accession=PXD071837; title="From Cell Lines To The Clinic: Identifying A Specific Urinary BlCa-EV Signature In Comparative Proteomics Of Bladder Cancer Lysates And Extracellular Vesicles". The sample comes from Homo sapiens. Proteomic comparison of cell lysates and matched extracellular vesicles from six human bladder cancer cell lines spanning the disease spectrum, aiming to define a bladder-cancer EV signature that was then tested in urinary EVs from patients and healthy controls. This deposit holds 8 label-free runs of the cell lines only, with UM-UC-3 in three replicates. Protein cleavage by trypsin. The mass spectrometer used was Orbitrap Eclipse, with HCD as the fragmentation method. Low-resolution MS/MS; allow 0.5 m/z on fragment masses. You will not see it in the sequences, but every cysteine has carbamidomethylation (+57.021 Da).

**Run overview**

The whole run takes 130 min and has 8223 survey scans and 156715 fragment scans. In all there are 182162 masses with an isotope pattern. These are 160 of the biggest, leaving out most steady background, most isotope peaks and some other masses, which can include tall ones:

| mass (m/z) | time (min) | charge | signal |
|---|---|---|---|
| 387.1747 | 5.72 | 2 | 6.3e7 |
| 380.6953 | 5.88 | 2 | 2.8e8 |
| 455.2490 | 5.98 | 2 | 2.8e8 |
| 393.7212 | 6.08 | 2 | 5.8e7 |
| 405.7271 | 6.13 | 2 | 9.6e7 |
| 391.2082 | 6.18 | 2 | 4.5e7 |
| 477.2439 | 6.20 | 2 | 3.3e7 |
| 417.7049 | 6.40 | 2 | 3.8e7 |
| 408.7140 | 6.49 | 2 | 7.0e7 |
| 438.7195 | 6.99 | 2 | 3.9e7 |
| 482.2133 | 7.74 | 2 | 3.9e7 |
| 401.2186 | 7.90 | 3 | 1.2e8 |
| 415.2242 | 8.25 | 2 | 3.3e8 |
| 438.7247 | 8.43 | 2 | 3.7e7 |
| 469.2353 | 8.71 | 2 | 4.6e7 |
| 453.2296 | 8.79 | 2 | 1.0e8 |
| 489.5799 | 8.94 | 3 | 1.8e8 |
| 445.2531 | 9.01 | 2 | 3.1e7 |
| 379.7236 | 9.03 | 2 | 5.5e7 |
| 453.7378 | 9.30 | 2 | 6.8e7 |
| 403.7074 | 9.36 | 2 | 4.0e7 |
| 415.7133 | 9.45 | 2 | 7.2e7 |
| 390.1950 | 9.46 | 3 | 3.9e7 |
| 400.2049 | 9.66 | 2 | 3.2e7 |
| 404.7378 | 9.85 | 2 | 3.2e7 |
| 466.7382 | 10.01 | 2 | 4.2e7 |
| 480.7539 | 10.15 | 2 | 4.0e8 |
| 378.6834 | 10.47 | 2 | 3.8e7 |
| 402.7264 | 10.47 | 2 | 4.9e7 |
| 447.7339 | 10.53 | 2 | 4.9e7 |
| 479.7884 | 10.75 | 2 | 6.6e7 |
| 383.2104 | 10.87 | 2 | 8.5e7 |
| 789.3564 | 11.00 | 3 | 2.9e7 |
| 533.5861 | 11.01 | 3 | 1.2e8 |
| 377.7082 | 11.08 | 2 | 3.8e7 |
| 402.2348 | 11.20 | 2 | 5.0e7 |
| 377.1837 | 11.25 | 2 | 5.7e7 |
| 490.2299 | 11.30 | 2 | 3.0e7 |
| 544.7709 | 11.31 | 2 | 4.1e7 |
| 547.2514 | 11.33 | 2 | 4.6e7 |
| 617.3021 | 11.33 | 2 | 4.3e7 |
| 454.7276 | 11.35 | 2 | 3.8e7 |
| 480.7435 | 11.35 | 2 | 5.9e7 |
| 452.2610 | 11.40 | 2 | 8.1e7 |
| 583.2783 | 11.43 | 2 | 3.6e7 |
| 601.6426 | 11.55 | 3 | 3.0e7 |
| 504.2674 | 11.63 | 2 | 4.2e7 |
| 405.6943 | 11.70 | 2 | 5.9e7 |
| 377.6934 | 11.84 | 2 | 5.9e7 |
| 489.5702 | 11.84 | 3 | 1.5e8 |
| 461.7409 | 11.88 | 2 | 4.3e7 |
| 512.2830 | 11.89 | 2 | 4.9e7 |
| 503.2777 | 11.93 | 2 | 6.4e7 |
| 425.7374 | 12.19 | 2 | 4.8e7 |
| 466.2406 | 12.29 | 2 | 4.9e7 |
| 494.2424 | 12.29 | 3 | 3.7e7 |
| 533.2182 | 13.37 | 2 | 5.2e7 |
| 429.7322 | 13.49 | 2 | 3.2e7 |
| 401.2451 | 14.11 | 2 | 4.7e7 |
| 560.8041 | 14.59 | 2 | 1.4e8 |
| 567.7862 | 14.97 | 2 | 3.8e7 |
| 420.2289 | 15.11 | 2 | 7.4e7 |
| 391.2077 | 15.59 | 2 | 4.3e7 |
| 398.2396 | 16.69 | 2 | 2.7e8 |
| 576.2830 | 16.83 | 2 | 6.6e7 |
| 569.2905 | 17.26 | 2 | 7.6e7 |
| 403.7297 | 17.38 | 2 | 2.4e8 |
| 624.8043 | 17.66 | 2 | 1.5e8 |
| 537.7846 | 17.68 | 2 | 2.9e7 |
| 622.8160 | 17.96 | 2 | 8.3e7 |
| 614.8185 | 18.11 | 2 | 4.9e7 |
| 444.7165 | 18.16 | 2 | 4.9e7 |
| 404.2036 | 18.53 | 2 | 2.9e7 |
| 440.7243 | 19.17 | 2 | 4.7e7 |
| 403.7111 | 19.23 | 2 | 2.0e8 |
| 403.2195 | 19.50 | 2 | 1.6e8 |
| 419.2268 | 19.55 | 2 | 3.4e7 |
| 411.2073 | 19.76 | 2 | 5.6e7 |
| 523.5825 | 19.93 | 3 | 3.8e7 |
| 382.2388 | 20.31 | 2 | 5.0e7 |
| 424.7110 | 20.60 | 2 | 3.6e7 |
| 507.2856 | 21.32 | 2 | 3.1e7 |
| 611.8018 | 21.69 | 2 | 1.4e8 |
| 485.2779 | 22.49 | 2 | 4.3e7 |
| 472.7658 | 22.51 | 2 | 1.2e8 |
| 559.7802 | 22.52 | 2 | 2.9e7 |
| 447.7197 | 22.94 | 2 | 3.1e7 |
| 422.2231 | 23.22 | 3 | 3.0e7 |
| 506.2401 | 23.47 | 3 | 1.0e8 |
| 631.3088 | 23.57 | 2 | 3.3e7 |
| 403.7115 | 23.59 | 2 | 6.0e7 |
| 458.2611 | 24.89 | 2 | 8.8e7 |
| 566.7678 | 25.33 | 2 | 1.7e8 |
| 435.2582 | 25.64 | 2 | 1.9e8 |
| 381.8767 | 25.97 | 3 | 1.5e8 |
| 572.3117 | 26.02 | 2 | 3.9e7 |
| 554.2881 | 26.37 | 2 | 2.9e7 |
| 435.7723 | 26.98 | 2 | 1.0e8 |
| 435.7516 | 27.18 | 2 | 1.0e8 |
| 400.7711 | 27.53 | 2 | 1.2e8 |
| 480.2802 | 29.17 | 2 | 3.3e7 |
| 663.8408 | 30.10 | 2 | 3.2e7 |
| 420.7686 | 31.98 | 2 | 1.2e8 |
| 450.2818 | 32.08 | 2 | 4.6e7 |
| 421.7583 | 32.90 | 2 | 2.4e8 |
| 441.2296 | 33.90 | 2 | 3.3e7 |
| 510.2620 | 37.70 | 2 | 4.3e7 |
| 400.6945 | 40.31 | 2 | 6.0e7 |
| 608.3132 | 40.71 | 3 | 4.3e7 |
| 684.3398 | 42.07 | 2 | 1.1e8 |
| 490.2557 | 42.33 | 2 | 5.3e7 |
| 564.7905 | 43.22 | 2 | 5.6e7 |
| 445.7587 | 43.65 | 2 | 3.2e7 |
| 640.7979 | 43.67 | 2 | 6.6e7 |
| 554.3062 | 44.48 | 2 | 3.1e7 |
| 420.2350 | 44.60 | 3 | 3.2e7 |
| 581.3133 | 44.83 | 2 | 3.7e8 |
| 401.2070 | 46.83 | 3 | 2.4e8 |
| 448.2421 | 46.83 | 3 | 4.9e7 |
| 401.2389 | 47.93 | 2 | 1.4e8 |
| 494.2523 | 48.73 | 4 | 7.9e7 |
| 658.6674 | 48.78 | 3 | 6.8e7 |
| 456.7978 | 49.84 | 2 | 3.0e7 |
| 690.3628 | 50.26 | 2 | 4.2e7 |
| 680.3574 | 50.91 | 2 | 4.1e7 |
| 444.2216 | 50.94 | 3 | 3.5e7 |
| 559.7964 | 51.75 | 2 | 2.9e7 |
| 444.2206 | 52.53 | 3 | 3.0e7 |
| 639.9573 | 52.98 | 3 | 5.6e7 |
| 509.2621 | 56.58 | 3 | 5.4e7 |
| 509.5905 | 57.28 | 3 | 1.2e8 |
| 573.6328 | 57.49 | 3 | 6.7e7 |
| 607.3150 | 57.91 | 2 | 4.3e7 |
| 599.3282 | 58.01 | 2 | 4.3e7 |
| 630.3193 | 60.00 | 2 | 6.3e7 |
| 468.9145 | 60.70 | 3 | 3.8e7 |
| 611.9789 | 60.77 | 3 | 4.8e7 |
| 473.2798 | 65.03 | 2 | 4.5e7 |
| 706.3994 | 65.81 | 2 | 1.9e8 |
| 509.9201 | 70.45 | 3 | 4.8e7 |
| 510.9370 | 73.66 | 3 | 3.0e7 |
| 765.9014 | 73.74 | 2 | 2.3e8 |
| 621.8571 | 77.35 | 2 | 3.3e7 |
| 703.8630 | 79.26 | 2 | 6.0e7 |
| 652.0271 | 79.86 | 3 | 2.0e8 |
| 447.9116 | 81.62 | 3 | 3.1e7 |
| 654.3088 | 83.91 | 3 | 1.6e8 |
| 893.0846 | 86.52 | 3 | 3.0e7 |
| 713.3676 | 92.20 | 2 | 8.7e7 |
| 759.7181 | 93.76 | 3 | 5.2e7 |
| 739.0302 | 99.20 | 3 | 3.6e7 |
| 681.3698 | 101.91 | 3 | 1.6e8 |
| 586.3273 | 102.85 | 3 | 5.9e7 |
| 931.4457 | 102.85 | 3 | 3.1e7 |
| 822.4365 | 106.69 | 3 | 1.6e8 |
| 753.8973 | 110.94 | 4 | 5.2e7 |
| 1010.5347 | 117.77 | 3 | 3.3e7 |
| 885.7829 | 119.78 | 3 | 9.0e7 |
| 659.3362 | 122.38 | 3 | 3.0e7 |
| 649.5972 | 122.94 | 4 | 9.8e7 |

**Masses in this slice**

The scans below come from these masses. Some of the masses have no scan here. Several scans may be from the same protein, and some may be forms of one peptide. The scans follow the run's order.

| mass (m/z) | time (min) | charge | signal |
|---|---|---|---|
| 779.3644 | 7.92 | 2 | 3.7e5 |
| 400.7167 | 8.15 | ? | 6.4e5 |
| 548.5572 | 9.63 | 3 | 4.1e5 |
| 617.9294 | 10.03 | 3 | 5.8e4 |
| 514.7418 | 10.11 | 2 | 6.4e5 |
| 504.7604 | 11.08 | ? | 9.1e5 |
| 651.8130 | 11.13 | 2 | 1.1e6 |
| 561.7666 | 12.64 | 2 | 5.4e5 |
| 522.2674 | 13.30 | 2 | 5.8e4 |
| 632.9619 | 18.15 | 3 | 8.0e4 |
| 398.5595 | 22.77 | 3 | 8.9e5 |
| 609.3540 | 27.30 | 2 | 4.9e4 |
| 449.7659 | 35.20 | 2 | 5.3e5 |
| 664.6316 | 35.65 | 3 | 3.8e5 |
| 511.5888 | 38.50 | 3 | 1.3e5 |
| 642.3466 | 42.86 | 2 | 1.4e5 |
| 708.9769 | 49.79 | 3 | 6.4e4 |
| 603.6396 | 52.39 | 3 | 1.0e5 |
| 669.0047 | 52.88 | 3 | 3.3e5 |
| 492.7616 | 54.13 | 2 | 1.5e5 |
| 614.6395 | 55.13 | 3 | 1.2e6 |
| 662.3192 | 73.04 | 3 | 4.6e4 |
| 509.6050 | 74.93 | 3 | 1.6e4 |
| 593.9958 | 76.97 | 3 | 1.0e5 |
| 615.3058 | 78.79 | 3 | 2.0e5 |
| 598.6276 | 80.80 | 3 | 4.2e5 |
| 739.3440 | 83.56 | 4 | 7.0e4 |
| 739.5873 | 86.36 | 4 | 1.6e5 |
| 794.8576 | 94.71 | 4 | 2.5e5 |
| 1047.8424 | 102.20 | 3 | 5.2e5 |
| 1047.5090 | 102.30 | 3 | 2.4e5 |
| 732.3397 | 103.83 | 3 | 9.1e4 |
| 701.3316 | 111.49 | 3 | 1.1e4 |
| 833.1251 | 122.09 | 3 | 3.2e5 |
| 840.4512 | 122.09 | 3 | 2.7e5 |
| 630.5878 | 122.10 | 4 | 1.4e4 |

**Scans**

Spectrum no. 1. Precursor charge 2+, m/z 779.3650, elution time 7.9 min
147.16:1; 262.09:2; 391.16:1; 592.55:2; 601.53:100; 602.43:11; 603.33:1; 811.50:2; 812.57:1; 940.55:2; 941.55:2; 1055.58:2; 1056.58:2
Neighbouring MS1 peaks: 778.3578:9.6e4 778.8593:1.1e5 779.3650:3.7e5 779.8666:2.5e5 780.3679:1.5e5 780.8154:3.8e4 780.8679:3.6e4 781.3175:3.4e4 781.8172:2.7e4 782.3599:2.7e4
Sequence: EGGVEEAGGPPASLCK
Certainty: 60%
From: Zinc finger and BTB domain-containing protein 47 (ZBTB47, Q9UFB7), if the peptide is right
Peak identities:
- 147.16: y1
- 601.53: b6
- 602.43: b6 M+1
- 811.50: y8-H2O
- 812.57: y8-H2O M+1

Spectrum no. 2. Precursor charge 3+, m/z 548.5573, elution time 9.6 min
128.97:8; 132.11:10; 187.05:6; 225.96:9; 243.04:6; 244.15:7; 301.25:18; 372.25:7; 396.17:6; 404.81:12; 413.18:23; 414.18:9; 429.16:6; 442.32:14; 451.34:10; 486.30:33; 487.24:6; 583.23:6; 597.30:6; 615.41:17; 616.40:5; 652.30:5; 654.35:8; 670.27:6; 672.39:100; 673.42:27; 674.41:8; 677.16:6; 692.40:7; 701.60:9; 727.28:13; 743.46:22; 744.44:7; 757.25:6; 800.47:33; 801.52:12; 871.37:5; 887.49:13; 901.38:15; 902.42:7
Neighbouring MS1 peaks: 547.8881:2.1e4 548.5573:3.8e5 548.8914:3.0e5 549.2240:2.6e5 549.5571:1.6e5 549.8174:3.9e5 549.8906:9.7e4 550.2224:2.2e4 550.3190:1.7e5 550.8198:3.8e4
Sequence: unassigned

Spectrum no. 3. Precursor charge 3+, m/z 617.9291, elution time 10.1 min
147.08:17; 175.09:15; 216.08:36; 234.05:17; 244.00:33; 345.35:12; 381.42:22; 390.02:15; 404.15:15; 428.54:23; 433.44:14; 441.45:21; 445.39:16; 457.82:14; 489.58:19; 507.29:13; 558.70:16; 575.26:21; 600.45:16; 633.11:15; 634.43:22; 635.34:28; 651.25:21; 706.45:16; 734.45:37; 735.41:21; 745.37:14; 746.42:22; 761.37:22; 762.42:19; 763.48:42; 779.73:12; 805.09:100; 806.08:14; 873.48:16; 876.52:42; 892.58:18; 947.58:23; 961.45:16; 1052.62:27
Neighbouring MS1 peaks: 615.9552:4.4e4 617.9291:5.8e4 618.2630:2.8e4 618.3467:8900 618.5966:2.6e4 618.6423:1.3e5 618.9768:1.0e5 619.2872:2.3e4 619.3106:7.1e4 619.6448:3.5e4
Sequence: NESSSASHCSVMNTGQR
Certainty: 99%
From: BRCA1-associated RING domain protein 1 (BARD1, Q99728)
Peak identities:
- 175.09: y1
- 216.08: a2
- 244.00: b2
- 575.26: y5
- 635.34: a7
- 706.45: y6
- 761.37: y14++
- 805.09: y15++
- 892.58: y8
- 1052.62: y9

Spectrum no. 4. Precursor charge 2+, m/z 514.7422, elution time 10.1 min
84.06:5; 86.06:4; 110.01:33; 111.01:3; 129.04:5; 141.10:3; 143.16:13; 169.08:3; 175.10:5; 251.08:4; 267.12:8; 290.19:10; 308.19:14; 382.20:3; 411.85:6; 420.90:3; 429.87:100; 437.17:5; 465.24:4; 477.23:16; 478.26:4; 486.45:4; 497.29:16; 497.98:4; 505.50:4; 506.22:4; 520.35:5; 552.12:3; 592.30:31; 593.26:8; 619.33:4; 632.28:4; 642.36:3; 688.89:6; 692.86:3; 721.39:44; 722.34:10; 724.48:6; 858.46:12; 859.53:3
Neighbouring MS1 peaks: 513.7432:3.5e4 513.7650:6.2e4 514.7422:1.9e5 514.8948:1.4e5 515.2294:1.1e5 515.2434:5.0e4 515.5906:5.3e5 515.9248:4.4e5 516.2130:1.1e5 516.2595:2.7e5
Sequence: SSDFSRSSR
Certainty: 95%
From: Bridge-like lipid transfer protein family member 1 (BLTP1, Q2LD37)
Peak identities:
- 290.19: b3
- 437.17: b4
- 592.30: y5
- 593.26: y5 M+1
- 721.39: y6-H2O

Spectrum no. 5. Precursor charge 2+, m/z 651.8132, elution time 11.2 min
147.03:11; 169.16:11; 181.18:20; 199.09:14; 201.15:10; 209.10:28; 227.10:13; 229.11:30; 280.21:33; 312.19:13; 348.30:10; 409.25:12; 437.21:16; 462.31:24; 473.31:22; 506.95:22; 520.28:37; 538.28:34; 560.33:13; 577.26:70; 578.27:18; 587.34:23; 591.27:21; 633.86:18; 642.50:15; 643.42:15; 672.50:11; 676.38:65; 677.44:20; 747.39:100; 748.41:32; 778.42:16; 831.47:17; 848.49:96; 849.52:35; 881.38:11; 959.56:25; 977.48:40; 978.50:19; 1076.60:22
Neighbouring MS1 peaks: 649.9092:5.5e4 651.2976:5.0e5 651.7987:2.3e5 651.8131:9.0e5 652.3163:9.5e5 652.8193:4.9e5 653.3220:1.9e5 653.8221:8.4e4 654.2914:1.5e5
Sequence: EPVETAVDNNSK
Certainty: 99%
From: Anamorsin (CIAPIN1, Q6FI81)
Peak identities:
- 147.03: y1
- 199.09: a2
- 209.10: b2-H2O
- 227.10: b2
- 348.30: y3
- 437.21: b4-H2O
- 462.31: y4
- 538.28: b5-H2O
- 560.33: y5-NH3
- 577.26: y5
- 578.27: y5 M+1
- 587.34: y11++
- 676.38: y6
- 677.44: y6 M+1
- 747.39: y7
- 748.41: y7 M+1
- 831.47: y8-NH3
- 848.49: y8
- 849.52: y8 M+1
- 959.56: y9-H2O
- 977.48: y9
- 978.50: y9 M+1
- 1076.60: y10

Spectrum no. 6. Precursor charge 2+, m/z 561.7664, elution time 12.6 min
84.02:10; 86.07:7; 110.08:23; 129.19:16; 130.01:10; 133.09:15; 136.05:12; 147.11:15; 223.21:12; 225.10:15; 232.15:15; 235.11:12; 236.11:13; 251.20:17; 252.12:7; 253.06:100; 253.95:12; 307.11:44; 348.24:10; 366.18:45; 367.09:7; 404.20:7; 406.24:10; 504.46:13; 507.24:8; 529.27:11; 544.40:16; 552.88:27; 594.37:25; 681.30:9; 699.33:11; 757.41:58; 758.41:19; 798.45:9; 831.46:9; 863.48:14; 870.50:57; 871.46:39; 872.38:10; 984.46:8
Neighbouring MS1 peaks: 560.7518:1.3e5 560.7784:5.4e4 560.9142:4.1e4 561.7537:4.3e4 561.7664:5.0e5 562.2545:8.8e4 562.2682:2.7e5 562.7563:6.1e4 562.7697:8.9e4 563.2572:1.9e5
Sequence: DHLYSTVCK
Certainty: 99%
From: Transforming growth factor beta-1-induced transcript 1 protein (TGFB1I1, O43294)
Peak identities:
- 86.07: Imm-L/I
- 110.08: Imm-H
- 129.19: y1-H2O
- 136.05: Imm-Y
- 147.11: y1
- 225.10: a2
- 235.11: b2-H2O
- 236.11: b2-NH3
- 253.06: b2
- 307.11: y2
- 348.24: b3-H2O
- 366.18: b3
- 367.09: b3 M+1
- 406.24: y3
- 504.46: y8++
- 507.24: y4
- 529.27: b4
- 552.88: parent-H2O++
- 594.37: y5
- 699.33: b6-H2O
- 757.41: y6
- 758.41: y6 M+1
- 798.45: b7-H2O
- 870.50: y7
- 871.46: y7 M+1

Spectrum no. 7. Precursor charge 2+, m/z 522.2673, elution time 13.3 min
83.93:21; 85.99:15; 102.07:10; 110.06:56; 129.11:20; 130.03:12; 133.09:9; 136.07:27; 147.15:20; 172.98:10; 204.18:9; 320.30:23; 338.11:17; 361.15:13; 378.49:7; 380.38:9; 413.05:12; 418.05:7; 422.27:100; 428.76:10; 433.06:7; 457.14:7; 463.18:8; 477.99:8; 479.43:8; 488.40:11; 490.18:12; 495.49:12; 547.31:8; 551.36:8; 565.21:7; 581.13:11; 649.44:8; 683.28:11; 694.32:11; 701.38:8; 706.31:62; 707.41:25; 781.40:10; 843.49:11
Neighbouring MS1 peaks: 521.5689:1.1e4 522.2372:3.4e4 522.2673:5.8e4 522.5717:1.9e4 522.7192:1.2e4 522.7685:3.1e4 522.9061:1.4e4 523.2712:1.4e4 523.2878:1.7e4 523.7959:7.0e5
Sequence: SLHGWTGTGK
Certainty: 99%
From: Torsin-1A (TOR1A, O14656) (or a close relative)
Peak identities:
- 85.99: Imm-L/I
- 110.06: Imm-H
- 129.11: y1-H2O
- 147.15: y1
- 172.98: a2
- 204.18: y2
- 320.30: b3-H2O
- 338.11: b3
- 422.27: y8++
- 463.18: y5
- 581.13: b5
- 649.44: y6
- 706.31: y7
- 707.41: y7 M+1
- 843.49: y8

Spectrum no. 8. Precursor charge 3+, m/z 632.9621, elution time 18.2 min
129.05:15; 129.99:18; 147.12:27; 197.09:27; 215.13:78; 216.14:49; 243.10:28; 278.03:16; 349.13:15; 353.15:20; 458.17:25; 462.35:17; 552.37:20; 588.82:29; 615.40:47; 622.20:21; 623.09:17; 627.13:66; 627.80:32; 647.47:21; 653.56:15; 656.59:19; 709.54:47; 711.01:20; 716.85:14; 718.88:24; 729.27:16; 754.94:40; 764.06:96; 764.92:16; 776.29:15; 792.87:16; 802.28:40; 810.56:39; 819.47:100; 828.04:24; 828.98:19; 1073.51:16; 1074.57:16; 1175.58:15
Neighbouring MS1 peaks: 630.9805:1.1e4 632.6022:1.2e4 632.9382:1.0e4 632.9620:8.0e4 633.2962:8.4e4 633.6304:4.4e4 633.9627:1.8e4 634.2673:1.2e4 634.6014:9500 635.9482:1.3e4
Sequence: ELQSQHTHCAQDLAMK
Certainty: 99%
From: Sperm-associated antigen 5 (SPAG5, Q96R06)
Peak identities:
- 129.05: y1-H2O
- 129.99: y1-NH3
- 147.12: y1
- 215.13: a2
- 243.10: b2
- 278.03: y2
- 349.13: y3
- 458.17: b4
- 462.35: y4
- 552.37: b9-H2O++ or y14+++
- 627.13: parent-H2O+++
- 647.47: y11-H2O++
- 656.59: y11++
- 709.54: b12-H2O++
- 754.94: y13-H2O++
- 764.06: y13++
- 776.29: y7
- 810.56: b14++
- 828.04: y14++
- 1073.51: y9

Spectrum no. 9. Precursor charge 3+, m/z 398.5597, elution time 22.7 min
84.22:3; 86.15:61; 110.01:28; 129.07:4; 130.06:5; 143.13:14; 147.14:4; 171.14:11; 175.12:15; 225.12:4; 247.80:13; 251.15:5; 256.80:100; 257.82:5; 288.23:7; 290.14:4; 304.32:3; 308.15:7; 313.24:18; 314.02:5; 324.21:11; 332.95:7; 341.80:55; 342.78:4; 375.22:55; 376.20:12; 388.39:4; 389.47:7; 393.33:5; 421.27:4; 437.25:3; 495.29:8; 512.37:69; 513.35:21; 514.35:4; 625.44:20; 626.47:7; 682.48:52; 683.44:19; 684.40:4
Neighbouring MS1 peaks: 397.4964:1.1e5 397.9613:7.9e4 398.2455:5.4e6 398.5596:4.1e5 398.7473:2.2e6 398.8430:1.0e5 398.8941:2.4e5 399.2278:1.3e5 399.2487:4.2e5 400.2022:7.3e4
Sequence: LGHELQQAGLK
Certainty: 50%
Peak identities:
- 86.15: Imm-L/I
- 110.01: Imm-H
- 129.07: y1-H2O
- 130.06: y1-NH3
- 143.13: a2
- 147.14: y1
- 171.14: b2
- 290.14: b3-H2O
- 308.15: b3
- 341.80: y9+++
- 388.39: y4
- 437.25: b4
- 512.37: y9++

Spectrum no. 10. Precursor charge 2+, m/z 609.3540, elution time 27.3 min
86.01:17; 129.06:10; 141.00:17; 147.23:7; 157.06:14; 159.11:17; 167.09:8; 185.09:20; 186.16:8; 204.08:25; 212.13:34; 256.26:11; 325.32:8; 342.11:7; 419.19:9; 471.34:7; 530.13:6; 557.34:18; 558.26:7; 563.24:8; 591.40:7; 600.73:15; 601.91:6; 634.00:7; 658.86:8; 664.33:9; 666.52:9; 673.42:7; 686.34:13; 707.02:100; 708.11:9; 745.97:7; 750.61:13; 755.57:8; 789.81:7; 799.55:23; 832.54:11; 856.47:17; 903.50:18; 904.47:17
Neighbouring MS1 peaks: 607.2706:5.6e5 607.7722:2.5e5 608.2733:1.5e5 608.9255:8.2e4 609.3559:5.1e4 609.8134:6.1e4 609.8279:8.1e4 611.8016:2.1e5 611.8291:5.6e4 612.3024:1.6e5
Sequence: unidentified

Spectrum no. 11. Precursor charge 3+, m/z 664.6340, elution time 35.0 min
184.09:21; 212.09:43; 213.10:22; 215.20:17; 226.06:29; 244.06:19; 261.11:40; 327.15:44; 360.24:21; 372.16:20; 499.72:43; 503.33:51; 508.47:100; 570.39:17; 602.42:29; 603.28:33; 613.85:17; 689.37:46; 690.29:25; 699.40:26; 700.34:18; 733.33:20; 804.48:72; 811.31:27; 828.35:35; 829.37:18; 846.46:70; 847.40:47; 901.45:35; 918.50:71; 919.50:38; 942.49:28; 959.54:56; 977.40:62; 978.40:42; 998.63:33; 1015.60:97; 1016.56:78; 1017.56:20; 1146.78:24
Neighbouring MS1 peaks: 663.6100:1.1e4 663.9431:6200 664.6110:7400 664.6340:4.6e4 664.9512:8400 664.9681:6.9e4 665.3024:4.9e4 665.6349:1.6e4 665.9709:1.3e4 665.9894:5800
Sequence: ENDKTEEMPNDSVLENK
Certainty: 99%
From: Nuclear autoantigenic sperm protein (NASP, P49321)
Peak identities:
- 226.06: b2-H2O
- 244.06: b2
- 261.11: y2
- 372.16: y3-H2O
- 503.33: y4
- 508.47: y9++
- 570.39: b5-H2O
- 602.42: y5
- 689.37: y6
- 690.29: y6 M+1
- 699.40: b6-H2O
- 804.48: y7
- 828.35: b7-H2O
- 846.46: b7
- 847.40: b7 M+1
- 918.50: y8
- 919.50: y8 M+1
- 977.40: b8
- 978.40: b8 M+1
- 1015.60: y9
- 1016.56: y9 M+1

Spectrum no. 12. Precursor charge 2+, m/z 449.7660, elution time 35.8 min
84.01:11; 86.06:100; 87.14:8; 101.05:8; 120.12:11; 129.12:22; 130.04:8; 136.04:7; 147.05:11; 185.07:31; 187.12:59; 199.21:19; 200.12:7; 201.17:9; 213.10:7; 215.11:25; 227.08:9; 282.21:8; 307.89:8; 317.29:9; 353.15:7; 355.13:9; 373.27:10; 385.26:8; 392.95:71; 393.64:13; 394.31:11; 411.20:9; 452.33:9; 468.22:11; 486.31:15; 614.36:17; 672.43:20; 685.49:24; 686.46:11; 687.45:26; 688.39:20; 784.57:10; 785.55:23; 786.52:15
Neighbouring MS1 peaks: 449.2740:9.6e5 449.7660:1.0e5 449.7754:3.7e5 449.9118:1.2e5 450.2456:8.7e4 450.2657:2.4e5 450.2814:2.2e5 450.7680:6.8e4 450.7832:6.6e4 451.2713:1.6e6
Sequence: LIEGLPEK
Certainty: 80%
Peak identities:
- 129.12: y1-H2O
- 147.05: y1
- 199.21: a2
- 227.08: b2
- 373.27: y3
- 385.26: a4
- 486.31: y4
- 672.43: y6
- 785.55: y7

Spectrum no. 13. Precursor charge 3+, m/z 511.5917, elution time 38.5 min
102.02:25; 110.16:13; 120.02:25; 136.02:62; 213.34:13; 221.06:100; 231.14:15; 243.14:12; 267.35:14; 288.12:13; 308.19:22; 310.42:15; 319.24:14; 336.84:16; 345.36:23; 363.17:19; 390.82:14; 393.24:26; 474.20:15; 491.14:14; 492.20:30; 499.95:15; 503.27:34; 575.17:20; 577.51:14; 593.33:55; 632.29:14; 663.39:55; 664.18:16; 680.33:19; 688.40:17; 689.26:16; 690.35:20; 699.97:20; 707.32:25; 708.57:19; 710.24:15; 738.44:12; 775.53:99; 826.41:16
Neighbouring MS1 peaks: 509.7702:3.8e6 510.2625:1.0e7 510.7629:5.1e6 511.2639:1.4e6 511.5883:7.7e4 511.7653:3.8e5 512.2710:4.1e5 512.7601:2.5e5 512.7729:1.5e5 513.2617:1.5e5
Sequence: LGHILEYNTETDK
Certainty: 99%
From: Kelch-like protein 7 (KLHL7, Q8IXQ5)
Peak identities:
- 110.16: Imm-H
- 136.02: Imm-Y
- 308.19: b3
- 363.17: y3
- 393.24: a4
- 474.20: y4-H2O or y12+++
- 492.20: y4
- 593.33: y5
- 663.39: b6
- 707.32: y6
- 710.24: y12++
- 826.41: b7

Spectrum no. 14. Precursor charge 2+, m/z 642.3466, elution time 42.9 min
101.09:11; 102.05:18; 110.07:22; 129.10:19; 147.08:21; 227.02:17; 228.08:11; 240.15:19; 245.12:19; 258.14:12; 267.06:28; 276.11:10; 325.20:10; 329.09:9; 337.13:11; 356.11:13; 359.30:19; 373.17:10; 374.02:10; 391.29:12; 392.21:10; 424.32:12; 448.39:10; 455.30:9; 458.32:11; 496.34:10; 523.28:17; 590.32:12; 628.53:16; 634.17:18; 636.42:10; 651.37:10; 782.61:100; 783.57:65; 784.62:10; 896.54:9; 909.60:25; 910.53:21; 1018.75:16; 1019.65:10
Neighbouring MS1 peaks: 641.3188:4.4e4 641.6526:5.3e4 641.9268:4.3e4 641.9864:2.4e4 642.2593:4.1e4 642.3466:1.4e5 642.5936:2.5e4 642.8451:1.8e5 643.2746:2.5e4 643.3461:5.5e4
Sequence: EDEQPQVVVLK
Certainty: 99%
From: Uncharacterized protein KIAA1143 (KIAA1143, Q96AT1)
Peak identities:
- 102.05: a1
- 129.10: y1-H2O
- 147.08: y1
- 227.02: b2-H2O
- 245.12: b2
- 356.11: b3-H2O
- 359.30: y3
- 458.32: y4
- 782.61: y7
- 783.57: y7 M+1

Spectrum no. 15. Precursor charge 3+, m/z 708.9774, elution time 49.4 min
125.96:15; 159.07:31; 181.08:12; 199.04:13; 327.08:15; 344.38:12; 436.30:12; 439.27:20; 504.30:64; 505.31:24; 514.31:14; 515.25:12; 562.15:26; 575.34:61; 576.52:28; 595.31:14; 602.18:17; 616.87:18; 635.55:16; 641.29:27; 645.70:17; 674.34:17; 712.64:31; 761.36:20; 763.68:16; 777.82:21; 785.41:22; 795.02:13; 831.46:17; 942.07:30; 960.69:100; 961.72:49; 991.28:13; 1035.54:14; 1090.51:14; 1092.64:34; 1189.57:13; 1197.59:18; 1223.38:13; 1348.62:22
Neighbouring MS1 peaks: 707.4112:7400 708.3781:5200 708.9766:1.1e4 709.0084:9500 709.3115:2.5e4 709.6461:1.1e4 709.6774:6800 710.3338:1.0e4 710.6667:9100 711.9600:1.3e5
Sequence: EDPDNMPHVGGNTWAGGTGGR
Certainty: 90%
From: von Willebrand factor A domain-containing protein 8 (VWA8, A3KMH1)
Peak identities:
- 159.07: Imm-W
- 439.27: b4-H2O
- 504.30: y6
- 505.31: y6 M+1
- 575.34: y7
- 576.52: y7 M+1
- 595.31: y13++ or y18+++
- 712.64: y15++
- 761.36: y8
- 777.82: y16++
- 1035.54: b9
- 1090.51: y12
- 1092.64: b10
- 1189.57: y13

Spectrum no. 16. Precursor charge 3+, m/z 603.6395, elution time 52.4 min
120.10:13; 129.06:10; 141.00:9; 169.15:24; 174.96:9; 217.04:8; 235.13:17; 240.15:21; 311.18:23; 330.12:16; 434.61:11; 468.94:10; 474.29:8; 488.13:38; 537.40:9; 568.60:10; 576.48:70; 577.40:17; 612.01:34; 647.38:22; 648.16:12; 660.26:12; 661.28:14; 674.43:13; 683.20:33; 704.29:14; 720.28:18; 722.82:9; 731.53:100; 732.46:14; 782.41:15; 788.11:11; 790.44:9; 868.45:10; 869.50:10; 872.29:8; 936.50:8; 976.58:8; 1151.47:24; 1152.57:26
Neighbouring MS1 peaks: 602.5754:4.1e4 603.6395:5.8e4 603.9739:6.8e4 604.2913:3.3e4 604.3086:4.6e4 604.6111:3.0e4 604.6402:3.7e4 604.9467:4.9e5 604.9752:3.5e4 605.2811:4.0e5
Sequence: FSLPAAAPGEHGSQAAAAR
Certainty: 99%
From: E3 ubiquitin-protein ligase TRIM7 (TRIM7, Q9C029)
Peak identities:
- 120.10: Imm-F
- 174.96: y1 or b3++
- 217.04: b2-H2O
- 235.13: b2
- 330.12: b3-H2O or b7++
- 434.61: y9++
- 488.13: y16+++
- 568.60: b12++
- 576.48: y12++
- 612.01: y13++ or b13++
- 647.38: y14++
- 674.43: y7
- 683.20: y15++
- 731.53: y8 or y16++
- 782.41: b17++
- 788.11: y17++
- 868.45: y9
- 1151.47: y12

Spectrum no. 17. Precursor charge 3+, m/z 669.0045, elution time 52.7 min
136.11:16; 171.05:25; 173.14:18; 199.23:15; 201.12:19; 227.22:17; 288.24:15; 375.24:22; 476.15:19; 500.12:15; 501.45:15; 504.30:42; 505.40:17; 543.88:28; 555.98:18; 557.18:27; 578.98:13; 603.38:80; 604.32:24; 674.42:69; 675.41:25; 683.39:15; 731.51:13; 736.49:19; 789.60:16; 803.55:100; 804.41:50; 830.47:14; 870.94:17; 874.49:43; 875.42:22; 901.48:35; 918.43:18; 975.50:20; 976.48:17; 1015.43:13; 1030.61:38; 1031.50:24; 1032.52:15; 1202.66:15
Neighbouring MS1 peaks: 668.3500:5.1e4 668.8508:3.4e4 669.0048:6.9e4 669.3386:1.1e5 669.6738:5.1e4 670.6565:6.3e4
Sequence: VAAPHPAEGAETAEAVELSR
Certainty: 99%
From: Dynein axonemal assembly factor 5 (DNAAF5, Q86Y56)
Peak identities:
- 171.05: b2
- 375.24: y3
- 476.15: b5
- 504.30: y4
- 505.40: y4 M+1
- 543.88: y10-H2O++
- 603.38: y5
- 604.32: y5 M+1
- 674.42: y6
- 675.41: y6 M+1
- 803.55: y7
- 804.41: y7 M+1
- 830.47: b9
- 874.49: y8
- 875.42: y8 M+1
- 901.48: b10
- 918.43: y18++
- 975.50: y9
- 1030.61: b11
- 1031.50: b11 M+1
- 1202.66: b13

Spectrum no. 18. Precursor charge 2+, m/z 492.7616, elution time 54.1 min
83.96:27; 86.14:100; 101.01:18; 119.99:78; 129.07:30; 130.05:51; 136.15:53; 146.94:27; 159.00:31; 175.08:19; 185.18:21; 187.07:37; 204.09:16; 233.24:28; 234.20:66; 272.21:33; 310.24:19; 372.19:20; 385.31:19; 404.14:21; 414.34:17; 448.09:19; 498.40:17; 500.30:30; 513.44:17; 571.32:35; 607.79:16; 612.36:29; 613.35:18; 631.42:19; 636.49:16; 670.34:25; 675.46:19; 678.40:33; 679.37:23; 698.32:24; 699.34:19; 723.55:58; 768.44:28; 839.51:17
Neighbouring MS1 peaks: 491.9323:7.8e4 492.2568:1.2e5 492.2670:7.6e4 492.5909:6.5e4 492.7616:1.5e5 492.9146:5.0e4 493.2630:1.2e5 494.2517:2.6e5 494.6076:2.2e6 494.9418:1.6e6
Sequence: KEGVGGFYK
Certainty: 65%
Also possible: NFSVNLYK, 15%
More than one sequence is compatible with the scan.
From: Solute carrier family 25 member 32 (SLC25A32, Q9H2D1), if the peptide is right
Peak identities, taking the likeliest candidate:
- 101.01: a1
- 119.99: Imm-F
- 129.07: y1-H2O
- 136.15: Imm-Y
- 146.94: y1
- 310.24: y2
- 414.34: b4
- 500.30: a6
- 571.32: y5
- 670.34: y6
- 675.46: b7

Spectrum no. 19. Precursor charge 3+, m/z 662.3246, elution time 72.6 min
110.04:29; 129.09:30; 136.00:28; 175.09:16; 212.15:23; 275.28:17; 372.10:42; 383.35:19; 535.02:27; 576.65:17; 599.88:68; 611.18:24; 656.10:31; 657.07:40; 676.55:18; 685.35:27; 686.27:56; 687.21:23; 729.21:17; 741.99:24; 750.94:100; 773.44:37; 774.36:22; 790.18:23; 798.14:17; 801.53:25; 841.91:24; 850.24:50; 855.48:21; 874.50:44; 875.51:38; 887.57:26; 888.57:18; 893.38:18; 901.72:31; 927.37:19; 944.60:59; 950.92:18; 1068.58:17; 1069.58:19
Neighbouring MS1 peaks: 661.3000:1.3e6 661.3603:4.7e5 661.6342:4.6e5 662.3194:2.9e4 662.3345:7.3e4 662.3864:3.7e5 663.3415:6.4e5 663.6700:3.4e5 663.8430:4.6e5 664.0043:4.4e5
Sequence: PNCIMSLTGHTSPVESVR
Certainty: 99%
From: Katanin p80 WD40 repeat-containing subunit B1 (KATNB1, Q9BVA0)
Peak identities:
- 110.04: Imm-H
- 175.09: y1
- 212.15: b2
- 372.10: b3
- 535.02: y10++
- 676.55: y13-H2O++
- 685.35: y13++ or b6-H2O
- 686.27: y6 or b6-NH3
- 741.99: y14-H2O++
- 750.94: y14++
- 773.44: y7
- 774.36: y7 M+1
- 874.50: y8
- 887.57: y16++
- 944.60: y17++
- 1068.58: y10

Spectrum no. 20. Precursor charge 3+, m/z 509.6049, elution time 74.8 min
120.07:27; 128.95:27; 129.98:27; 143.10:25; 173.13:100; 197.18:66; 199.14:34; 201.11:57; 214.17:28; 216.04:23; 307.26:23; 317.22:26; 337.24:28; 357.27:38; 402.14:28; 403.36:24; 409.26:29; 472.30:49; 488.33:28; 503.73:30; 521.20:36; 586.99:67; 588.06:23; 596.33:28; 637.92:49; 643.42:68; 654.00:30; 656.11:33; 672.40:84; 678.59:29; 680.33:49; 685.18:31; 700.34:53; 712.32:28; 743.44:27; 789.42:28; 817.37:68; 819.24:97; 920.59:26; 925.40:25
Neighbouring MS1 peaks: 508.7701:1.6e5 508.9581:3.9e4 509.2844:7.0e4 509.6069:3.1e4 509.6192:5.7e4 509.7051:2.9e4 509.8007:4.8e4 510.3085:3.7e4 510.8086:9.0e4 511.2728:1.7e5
Sequence: QILIELHGMTSER
Certainty: 90%
From: Integrator complex subunit 8 (INTS8, Q75QN2)
Peak identities:
- 214.17: a2
- 337.24: b3-H2O
- 409.26: y7++
- 503.73: parent-H2O+++
- 586.99: y10++
- 643.42: y11++
- 680.33: y6
- 700.34: y12++
- 817.37: y7

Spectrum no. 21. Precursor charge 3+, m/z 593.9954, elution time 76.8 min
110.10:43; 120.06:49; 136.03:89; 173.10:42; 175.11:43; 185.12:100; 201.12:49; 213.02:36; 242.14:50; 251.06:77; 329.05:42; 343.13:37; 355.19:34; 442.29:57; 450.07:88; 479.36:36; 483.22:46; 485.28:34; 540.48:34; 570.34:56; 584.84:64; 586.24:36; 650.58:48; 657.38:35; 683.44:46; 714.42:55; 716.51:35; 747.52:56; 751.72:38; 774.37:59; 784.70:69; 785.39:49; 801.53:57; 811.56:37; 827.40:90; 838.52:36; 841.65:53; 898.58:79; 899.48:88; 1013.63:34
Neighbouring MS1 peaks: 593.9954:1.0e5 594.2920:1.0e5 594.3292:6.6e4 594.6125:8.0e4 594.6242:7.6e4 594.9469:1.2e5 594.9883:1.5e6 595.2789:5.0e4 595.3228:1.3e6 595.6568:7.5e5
Sequence: SLQLQLQAPSGNTVPAR
Certainty: 99%
From: AP-1 complex subunit gamma-like 2 (AP1G2, O75843)
Peak identities:
- 173.10: a2
- 175.11: y1
- 201.12: b2
- 343.13: y3
- 442.29: y4 or b4
- 450.07: y9++
- 485.28: y10++
- 570.34: b5
- 657.38: y6
- 683.44: b6
- 714.42: y7
- 801.53: y8
- 811.56: b7
- 898.58: y9

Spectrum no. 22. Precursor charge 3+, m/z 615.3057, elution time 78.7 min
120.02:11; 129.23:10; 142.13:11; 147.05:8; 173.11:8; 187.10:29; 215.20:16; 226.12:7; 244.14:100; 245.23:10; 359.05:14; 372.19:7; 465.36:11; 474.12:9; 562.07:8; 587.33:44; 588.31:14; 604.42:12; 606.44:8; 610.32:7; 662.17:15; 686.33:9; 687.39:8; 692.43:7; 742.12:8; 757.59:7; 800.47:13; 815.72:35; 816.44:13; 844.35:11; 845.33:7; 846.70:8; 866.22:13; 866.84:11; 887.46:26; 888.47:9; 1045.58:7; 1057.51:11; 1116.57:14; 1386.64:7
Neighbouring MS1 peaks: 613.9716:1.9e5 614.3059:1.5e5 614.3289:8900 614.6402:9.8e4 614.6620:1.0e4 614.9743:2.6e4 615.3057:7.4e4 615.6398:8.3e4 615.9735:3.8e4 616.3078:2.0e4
Sequence: LTFCHQGLSNVLDDPK
Certainty: 99%
From: Dipeptidyl peptidase 9 (DPP9, Q86TI2)
Peak identities:
- 120.02: Imm-F
- 147.05: y1
- 187.10: a2
- 215.20: b2
- 226.12: y2-H2O
- 244.14: y2
- 359.05: y3
- 474.12: y4
- 587.33: y5
- 588.31: y5 M+1
- 662.17: y12++
- 686.33: y6
- 742.12: y13++
- 800.47: y7
- 815.72: y14++
- 816.44: a7
- 844.35: b7
- 845.33: b7 M+1
- 866.22: y15++
- 887.46: y8
- 888.47: y8 M+1
- 1057.51: y10

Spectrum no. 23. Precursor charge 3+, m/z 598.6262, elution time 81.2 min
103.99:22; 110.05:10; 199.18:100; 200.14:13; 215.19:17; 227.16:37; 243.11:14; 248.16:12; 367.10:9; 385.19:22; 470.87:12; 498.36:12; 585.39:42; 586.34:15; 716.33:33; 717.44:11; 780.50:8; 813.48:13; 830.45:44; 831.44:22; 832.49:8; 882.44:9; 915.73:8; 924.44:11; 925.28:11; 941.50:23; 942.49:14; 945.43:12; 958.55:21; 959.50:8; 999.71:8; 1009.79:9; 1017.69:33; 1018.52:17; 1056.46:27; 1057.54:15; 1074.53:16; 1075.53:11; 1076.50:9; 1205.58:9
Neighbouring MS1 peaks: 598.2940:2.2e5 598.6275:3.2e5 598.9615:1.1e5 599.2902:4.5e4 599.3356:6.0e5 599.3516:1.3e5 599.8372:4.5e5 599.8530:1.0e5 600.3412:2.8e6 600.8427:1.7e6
Sequence: ENEVIEVKSMGESQSK
Certainty: 40%
Also possible: DAFCVFEQNQGLPLR, 10%
More than one sequence is compatible with the scan.
From: Zinc fingers and homeoboxes protein 2 (ZHX2, Q9Y6X8), if the peptide is right
Peak identities, taking the likeliest candidate:
- 103.99: Imm-M
- 227.16: b2-NH3
- 585.39: b5
- 586.34: b5 M+1
- 813.48: b7
- 941.50: b8
- 942.49: b8 M+1

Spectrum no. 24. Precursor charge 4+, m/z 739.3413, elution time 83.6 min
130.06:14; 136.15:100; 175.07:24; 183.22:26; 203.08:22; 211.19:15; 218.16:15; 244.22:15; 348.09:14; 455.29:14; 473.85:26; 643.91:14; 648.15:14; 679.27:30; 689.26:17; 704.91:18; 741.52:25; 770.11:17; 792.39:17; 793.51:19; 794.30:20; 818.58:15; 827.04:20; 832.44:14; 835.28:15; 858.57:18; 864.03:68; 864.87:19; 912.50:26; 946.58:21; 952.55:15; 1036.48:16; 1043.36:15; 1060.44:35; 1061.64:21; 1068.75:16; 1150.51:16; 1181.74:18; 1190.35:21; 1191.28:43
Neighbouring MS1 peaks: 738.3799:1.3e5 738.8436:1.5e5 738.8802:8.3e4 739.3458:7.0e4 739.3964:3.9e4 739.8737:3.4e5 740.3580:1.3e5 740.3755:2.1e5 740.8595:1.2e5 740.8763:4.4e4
Sequence: TTYPIDETMIHNGPPHNSNFGYSYAK
Certainty: 90%
From: GDP-L-fucose synthase (GFUS, Q13630)
Peak identities:
- 130.06: y1-NH3
- 136.15: Imm-Y
- 175.07: a2
- 203.08: b2
- 218.16: y2
- 348.09: b3-H2O
- 741.52: y13++
- 770.11: y14++
- 792.39: a7
- 827.04: y15++
- 835.28: y7
- 864.03: y23+++
- 1036.48: y9
- 1060.44: b19++
- 1150.51: y10
- 1190.35: y21++

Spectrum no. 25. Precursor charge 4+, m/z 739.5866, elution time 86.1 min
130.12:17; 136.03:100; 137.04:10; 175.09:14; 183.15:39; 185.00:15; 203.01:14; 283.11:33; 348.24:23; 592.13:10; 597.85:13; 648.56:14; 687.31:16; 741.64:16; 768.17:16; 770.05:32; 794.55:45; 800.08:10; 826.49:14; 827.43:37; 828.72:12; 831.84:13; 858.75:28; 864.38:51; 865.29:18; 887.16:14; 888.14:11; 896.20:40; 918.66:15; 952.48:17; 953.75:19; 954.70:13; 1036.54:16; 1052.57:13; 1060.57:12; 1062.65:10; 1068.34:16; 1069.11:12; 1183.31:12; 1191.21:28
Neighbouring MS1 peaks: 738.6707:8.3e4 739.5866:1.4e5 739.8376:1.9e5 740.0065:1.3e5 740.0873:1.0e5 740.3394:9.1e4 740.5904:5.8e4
Compared with scan 24, the neutral mass is about 0.98 Da heavier. Recurring here: scan 24's b2, y9, y13++, y14++, y15++ and y23+++.
Sequence: TTYPIDETMIHN(deam)GPPHNSNFGYSYAK
Certainty: 70%
Also possible: TTYPIDETMIHNGPPHN(deam)SNFGYSYAK, 15%
The site of the modification is ambiguous.
From: GDP-L-fucose synthase (GFUS, Q13630)
Peak identities, taking the likeliest candidate:
- 130.12: y1-NH3
- 136.03: Imm-Y
- 175.09: a2
- 185.00: b2-H2O
- 203.01: b2
- 348.24: b3-H2O
- 597.85: y16+++
- 741.64: y13++
- 770.05: y14++
- 827.43: y15++
- 831.84: y22+++
- 864.38: y23+++
- 896.20: y16++
- 918.66: y24+++
- 952.48: y17++ or y25+++
- 1036.54: y9
- 1068.34: y19++

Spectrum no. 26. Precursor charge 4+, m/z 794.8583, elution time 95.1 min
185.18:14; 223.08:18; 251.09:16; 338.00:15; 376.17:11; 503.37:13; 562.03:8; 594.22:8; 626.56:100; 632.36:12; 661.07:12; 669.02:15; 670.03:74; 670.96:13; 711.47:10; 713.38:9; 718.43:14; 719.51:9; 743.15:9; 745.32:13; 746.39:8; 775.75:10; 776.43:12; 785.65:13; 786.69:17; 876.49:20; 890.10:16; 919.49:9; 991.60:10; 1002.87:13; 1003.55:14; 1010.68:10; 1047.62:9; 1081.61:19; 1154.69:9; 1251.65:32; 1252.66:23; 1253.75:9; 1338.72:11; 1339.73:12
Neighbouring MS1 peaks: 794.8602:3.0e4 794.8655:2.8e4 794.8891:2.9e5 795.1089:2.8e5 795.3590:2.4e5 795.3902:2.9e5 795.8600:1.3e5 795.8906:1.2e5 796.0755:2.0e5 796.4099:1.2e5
Sequence: (pyro)-QLSSNSHPKHCKYSISSSCSSSGDSGGVPR
Certainty: 45%
From: Adenylate cyclase type 9 (ADCY9, O60503), if the peptide is right
Peak identities:
- 503.37: y11++
- 626.56: y13++
- 775.75: b13++ or y22-H2O+++
- 919.49: b16++
- 1081.61: b10-H2O
- 1339.73: y14

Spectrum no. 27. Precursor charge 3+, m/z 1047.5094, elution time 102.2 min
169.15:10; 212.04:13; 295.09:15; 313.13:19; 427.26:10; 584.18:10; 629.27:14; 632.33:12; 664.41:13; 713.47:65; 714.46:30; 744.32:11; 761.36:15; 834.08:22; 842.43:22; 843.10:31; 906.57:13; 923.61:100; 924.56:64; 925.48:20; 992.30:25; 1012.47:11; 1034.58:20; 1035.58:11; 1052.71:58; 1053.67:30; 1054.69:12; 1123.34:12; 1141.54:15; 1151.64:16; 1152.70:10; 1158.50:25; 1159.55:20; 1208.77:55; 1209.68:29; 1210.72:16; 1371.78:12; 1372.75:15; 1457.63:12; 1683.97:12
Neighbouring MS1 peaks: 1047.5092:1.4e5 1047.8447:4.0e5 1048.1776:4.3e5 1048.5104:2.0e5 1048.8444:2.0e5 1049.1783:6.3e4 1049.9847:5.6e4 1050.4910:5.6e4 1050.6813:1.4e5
Sequence: EEEGLANGSAAEPAMPNTYGVEPLPQEVLK
Certainty: 90%
From: DNA replication licensing factor MCM2 (MCM2, P49736)
Peak identities:
- 427.26: b4-H2O
- 629.27: b6
- 713.47: y6
- 714.46: y6 M+1
- 842.43: y15++
- 906.57: y8-NH3
- 923.61: y8
- 924.56: y8 M+1
- 992.30: y18++
- 1012.47: b11-NH3
- 1034.58: y9-H2O
- 1052.71: y9
- 1053.67: y9 M+1
- 1141.54: b12-NH3
- 1151.64: y10
- 1152.70: y10 M+1
- 1158.50: b12
- 1159.55: b12 M+1
- 1208.77: y11
- 1209.68: y11 M+1
- 1371.78: y12
- 1457.63: b15
- 1683.97: y15

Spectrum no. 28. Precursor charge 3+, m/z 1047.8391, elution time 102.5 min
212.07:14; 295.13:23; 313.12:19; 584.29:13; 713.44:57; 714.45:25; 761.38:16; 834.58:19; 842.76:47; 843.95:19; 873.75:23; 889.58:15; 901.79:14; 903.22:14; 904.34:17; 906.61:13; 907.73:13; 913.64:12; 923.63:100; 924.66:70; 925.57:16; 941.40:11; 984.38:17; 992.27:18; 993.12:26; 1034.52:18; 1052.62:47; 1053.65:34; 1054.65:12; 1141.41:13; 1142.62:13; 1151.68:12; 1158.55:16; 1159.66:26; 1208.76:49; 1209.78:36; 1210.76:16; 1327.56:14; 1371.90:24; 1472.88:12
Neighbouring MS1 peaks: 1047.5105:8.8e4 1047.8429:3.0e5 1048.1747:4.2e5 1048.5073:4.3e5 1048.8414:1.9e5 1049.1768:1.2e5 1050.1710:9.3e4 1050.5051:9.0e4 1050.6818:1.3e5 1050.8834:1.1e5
Compared with scan 27, the neutral mass is about 0.99 Da heavier. The peaks in common include that scan's y6, y8, y9, y10, y11, y12, y15++ and y18++.
Sequence: EEEGLAN(deam)GSAAEPAMPNTYGVEPLPQEVLK
Certainty: 70%
From: DNA replication licensing factor MCM2 (MCM2, P49736), if the peptide is right
Peak identities:
- 713.44: y6
- 714.45: y6 M+1
- 842.76: y15++
- 906.61: y8-NH3
- 923.63: y8
- 924.66: y8 M+1
- 941.40: b10-H2O
- 992.27: y18++
- 1052.62: y9
- 1053.65: y9 M+1
- 1151.68: y10
- 1158.55: b23++
- 1159.66: b12
- 1208.76: y11
- 1209.78: y11 M+1
- 1327.56: b14 or b26++
- 1371.90: y12
- 1472.88: y13

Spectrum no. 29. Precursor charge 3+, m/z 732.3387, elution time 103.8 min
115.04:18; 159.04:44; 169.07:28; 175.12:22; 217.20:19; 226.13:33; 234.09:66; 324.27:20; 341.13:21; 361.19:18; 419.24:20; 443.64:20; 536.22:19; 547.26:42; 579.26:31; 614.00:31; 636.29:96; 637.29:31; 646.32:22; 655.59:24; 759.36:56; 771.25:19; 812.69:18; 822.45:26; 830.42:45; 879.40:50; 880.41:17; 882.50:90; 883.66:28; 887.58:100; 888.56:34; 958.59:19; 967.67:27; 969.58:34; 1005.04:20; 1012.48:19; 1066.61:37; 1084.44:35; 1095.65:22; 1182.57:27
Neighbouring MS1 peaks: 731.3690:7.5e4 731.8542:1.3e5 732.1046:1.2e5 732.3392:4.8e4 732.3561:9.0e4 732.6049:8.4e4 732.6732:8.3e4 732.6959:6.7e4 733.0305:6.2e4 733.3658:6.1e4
Sequence: NFPAIGGTGPTSDTGWGCMLR
Certainty: 99%
From: Cysteine protease ATG4B (ATG4B, Q9Y4P1)
Peak identities:
- 159.04: Imm-W
- 175.12: y1
- 234.09: a2
- 341.13: b3-H2O
- 419.24: y3
- 579.26: y4
- 636.29: y5
- 637.29: y5 M+1
- 822.45: y6
- 879.40: y7
- 880.41: y7 M+1
- 958.59: y19-H2O++
- 967.67: y19++
- 1095.65: y9
- 1182.57: y10

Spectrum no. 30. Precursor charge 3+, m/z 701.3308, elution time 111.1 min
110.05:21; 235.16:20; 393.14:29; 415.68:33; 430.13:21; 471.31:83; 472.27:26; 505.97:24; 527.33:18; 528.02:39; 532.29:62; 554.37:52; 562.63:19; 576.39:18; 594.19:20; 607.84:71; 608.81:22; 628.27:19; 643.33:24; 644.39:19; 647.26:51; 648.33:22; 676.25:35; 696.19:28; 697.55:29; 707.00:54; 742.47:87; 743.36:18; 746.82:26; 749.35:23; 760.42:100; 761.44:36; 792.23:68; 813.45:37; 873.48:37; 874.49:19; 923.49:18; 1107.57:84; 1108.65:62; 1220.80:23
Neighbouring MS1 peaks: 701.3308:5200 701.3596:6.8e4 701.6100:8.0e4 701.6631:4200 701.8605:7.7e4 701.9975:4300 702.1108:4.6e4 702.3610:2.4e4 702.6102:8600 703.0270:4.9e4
Sequence: ATTGTPTADRGDAAATDDPAAR
Certainty: 60%
From: Dipeptidyl peptidase 9 (DPP9, Q86TI2), if the peptide is right
Peak identities: no ion series assigned

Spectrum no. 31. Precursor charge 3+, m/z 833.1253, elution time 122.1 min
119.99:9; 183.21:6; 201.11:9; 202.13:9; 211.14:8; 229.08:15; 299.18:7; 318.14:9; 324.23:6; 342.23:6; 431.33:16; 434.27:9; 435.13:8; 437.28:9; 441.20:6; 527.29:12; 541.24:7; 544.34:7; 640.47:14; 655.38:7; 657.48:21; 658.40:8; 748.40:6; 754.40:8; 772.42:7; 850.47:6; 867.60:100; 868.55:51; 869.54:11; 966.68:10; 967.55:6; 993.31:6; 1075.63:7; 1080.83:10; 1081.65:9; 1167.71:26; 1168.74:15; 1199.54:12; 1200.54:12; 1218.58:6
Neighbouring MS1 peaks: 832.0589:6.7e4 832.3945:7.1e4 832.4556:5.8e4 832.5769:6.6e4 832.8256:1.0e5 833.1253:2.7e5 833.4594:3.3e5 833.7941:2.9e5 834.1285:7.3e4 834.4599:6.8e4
Sequence: VELNALMTDETISNVPILILGNK
Certainty: 99%
From: Small COPII coat GTPase SAR1A (SAR1A, Q9NR31)
Peak identities:
- 201.11: a2
- 211.14: b2-H2O
- 229.08: b2
- 318.14: y3
- 324.23: b3-H2O
- 342.23: b3
- 431.33: y4
- 434.27: y8++
- 527.29: b5
- 544.34: y5
- 640.47: b6 or y6-NH3
- 657.48: y6
- 658.40: y6 M+1
- 754.40: b7-NH3
- 850.47: y8-NH3
- 867.60: y8
- 868.55: y8 M+1
- 966.68: y9
- 967.55: y9 M+1
- 1080.83: y10
- 1167.71: y11
- 1168.74: y11 M+1
- 1199.54: y22++ or b11-H2O

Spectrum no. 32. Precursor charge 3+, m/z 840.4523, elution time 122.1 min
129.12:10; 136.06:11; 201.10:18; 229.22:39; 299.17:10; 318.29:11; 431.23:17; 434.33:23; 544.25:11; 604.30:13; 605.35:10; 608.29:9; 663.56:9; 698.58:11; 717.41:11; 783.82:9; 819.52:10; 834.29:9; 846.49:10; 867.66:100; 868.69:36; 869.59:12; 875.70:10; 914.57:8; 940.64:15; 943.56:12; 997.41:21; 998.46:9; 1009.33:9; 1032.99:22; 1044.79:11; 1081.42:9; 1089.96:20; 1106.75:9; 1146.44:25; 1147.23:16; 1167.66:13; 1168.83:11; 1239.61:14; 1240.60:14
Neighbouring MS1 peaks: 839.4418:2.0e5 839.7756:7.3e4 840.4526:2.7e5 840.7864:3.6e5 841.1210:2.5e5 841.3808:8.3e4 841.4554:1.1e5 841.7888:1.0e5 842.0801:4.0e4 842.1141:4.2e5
Compared with scan 31, this peptide measures about 21.98 Da heavier. Shared peaks include that scan's b2, y3, y4, y5, y8, y8++ and y11.
Sequence: VELNALMTDETISNVPILILGNK, carrying a sodium ion in place of a proton (+21.982 Da) at an undetermined site
Certainty: 90%
From: Small COPII coat GTPase SAR1A (SAR1A, Q9NR31)
Peak identities:
- 129.12: y1-H2O
- 201.10: a2
- 229.22: b2
- 318.29: y3
- 431.23: y4
- 434.33: y8++
- 544.25: y5
- 867.66: y8
- 868.69: y8 M+1
- 875.70: b16++
- 940.64: y17++
- 997.41: y18++
- 1009.33: b9
- 1032.99: y19++
- 1089.96: y20++
- 1146.44: y21++
- 1167.66: y11
- 1168.83: y11 M+1
- 1239.61: b11
- 1240.60: b11 M+1

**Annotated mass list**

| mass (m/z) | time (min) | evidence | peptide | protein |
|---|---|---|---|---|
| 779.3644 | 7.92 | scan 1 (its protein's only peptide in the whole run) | EGGVEEAGGPPASLCK (uncertain) | ZBTB47, if the peptide is right (rests on one peptide) |
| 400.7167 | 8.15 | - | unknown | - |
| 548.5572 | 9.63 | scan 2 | unknown | - |
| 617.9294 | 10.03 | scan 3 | NESSSASHCSVMNTGQR | BARD1 |
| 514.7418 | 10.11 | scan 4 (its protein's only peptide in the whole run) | SSDFSRSSR | BLTP1 (rests on one peptide) |
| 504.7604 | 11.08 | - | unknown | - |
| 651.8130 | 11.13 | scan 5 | EPVETAVDNNSK | CIAPIN1 |
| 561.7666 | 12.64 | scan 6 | DHLYSTVCK | TGFB1I1 |
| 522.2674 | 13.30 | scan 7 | SLHGWTGTGK | TOR1A (or a close relative) |
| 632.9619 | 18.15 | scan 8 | ELQSQHTHCAQDLAMK | SPAG5 |
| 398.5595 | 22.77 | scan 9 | LGHELQQAGLK (uncertain) | - |
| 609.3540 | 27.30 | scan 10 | unknown | - |
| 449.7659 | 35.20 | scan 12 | LIEGLPEK (uncertain) | - |
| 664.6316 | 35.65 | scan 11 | ENDKTEEMPNDSVLENK | NASP |
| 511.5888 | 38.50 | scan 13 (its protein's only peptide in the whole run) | LGHILEYNTETDK | KLHL7 (rests on one peptide) |
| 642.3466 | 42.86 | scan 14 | EDEQPQVVVLK | KIAA1143 |
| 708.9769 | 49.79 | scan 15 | EDPDNMPHVGGNTWAGGTGGR | VWA8 |
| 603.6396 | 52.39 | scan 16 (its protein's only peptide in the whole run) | FSLPAAAPGEHGSQAAAAR | TRIM7 (rests on one peptide) |
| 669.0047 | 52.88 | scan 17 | VAAPHPAEGAETAEAVELSR | DNAAF5 |
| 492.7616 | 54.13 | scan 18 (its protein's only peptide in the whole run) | KEGVGGFYK (uncertain) | SLC25A32, if the peptide is right (rests on one peptide) |
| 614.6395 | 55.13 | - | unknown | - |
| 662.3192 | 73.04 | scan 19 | PNCIMSLTGHTSPVESVR | KATNB1 |
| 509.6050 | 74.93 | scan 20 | QILIELHGMTSER | INTS8 |
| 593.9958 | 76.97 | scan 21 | SLQLQLQAPSGNTVPAR | AP1G2 |
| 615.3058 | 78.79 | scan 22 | LTFCHQGLSNVLDDPK | DPP9 |
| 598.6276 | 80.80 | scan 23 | ENEVIEVKSMGESQSK (only a guess) | ZHX2, if the peptide is right |
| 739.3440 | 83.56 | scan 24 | TTYPIDETMIHNGPPHNSNFGYSYAK | GFUS |
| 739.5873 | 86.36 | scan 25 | TTYPIDETMIHN(deam)GPPHNSNFGYSYAK (site uncertain) | GFUS |
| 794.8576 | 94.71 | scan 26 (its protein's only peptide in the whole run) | (pyro)-QLSSNSHPKHCKYSISSSCSSSGDSGGVPR (only a guess) | ADCY9, if the peptide is right (rests on one peptide) |
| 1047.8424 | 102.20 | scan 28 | EEEGLAN(deam)GSAAEPAMPNTYGVEPLPQEVLK (uncertain) | MCM2, if the peptide is right |
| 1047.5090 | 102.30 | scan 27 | EEEGLANGSAAEPAMPNTYGVEPLPQEVLK | MCM2 |
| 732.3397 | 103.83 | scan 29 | NFPAIGGTGPTSDTGWGCMLR | ATG4B |
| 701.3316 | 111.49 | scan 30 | ATTGTPTADRGDAAATDDPAAR (uncertain) | DPP9, if the peptide is right |
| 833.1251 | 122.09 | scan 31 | VELNALMTDETISNVPILILGNK | SAR1A |
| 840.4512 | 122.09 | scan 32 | VELNALMTDETISNVPILILGNK with a sodium ion in place of a proton (+21.982 Da) (unlocalised) | SAR1A |
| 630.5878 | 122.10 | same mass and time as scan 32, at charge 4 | VELNALMTDETISNVPILILGNK + a sodium ion in place of a proton (+21.982 Da) (site open) | SAR1A |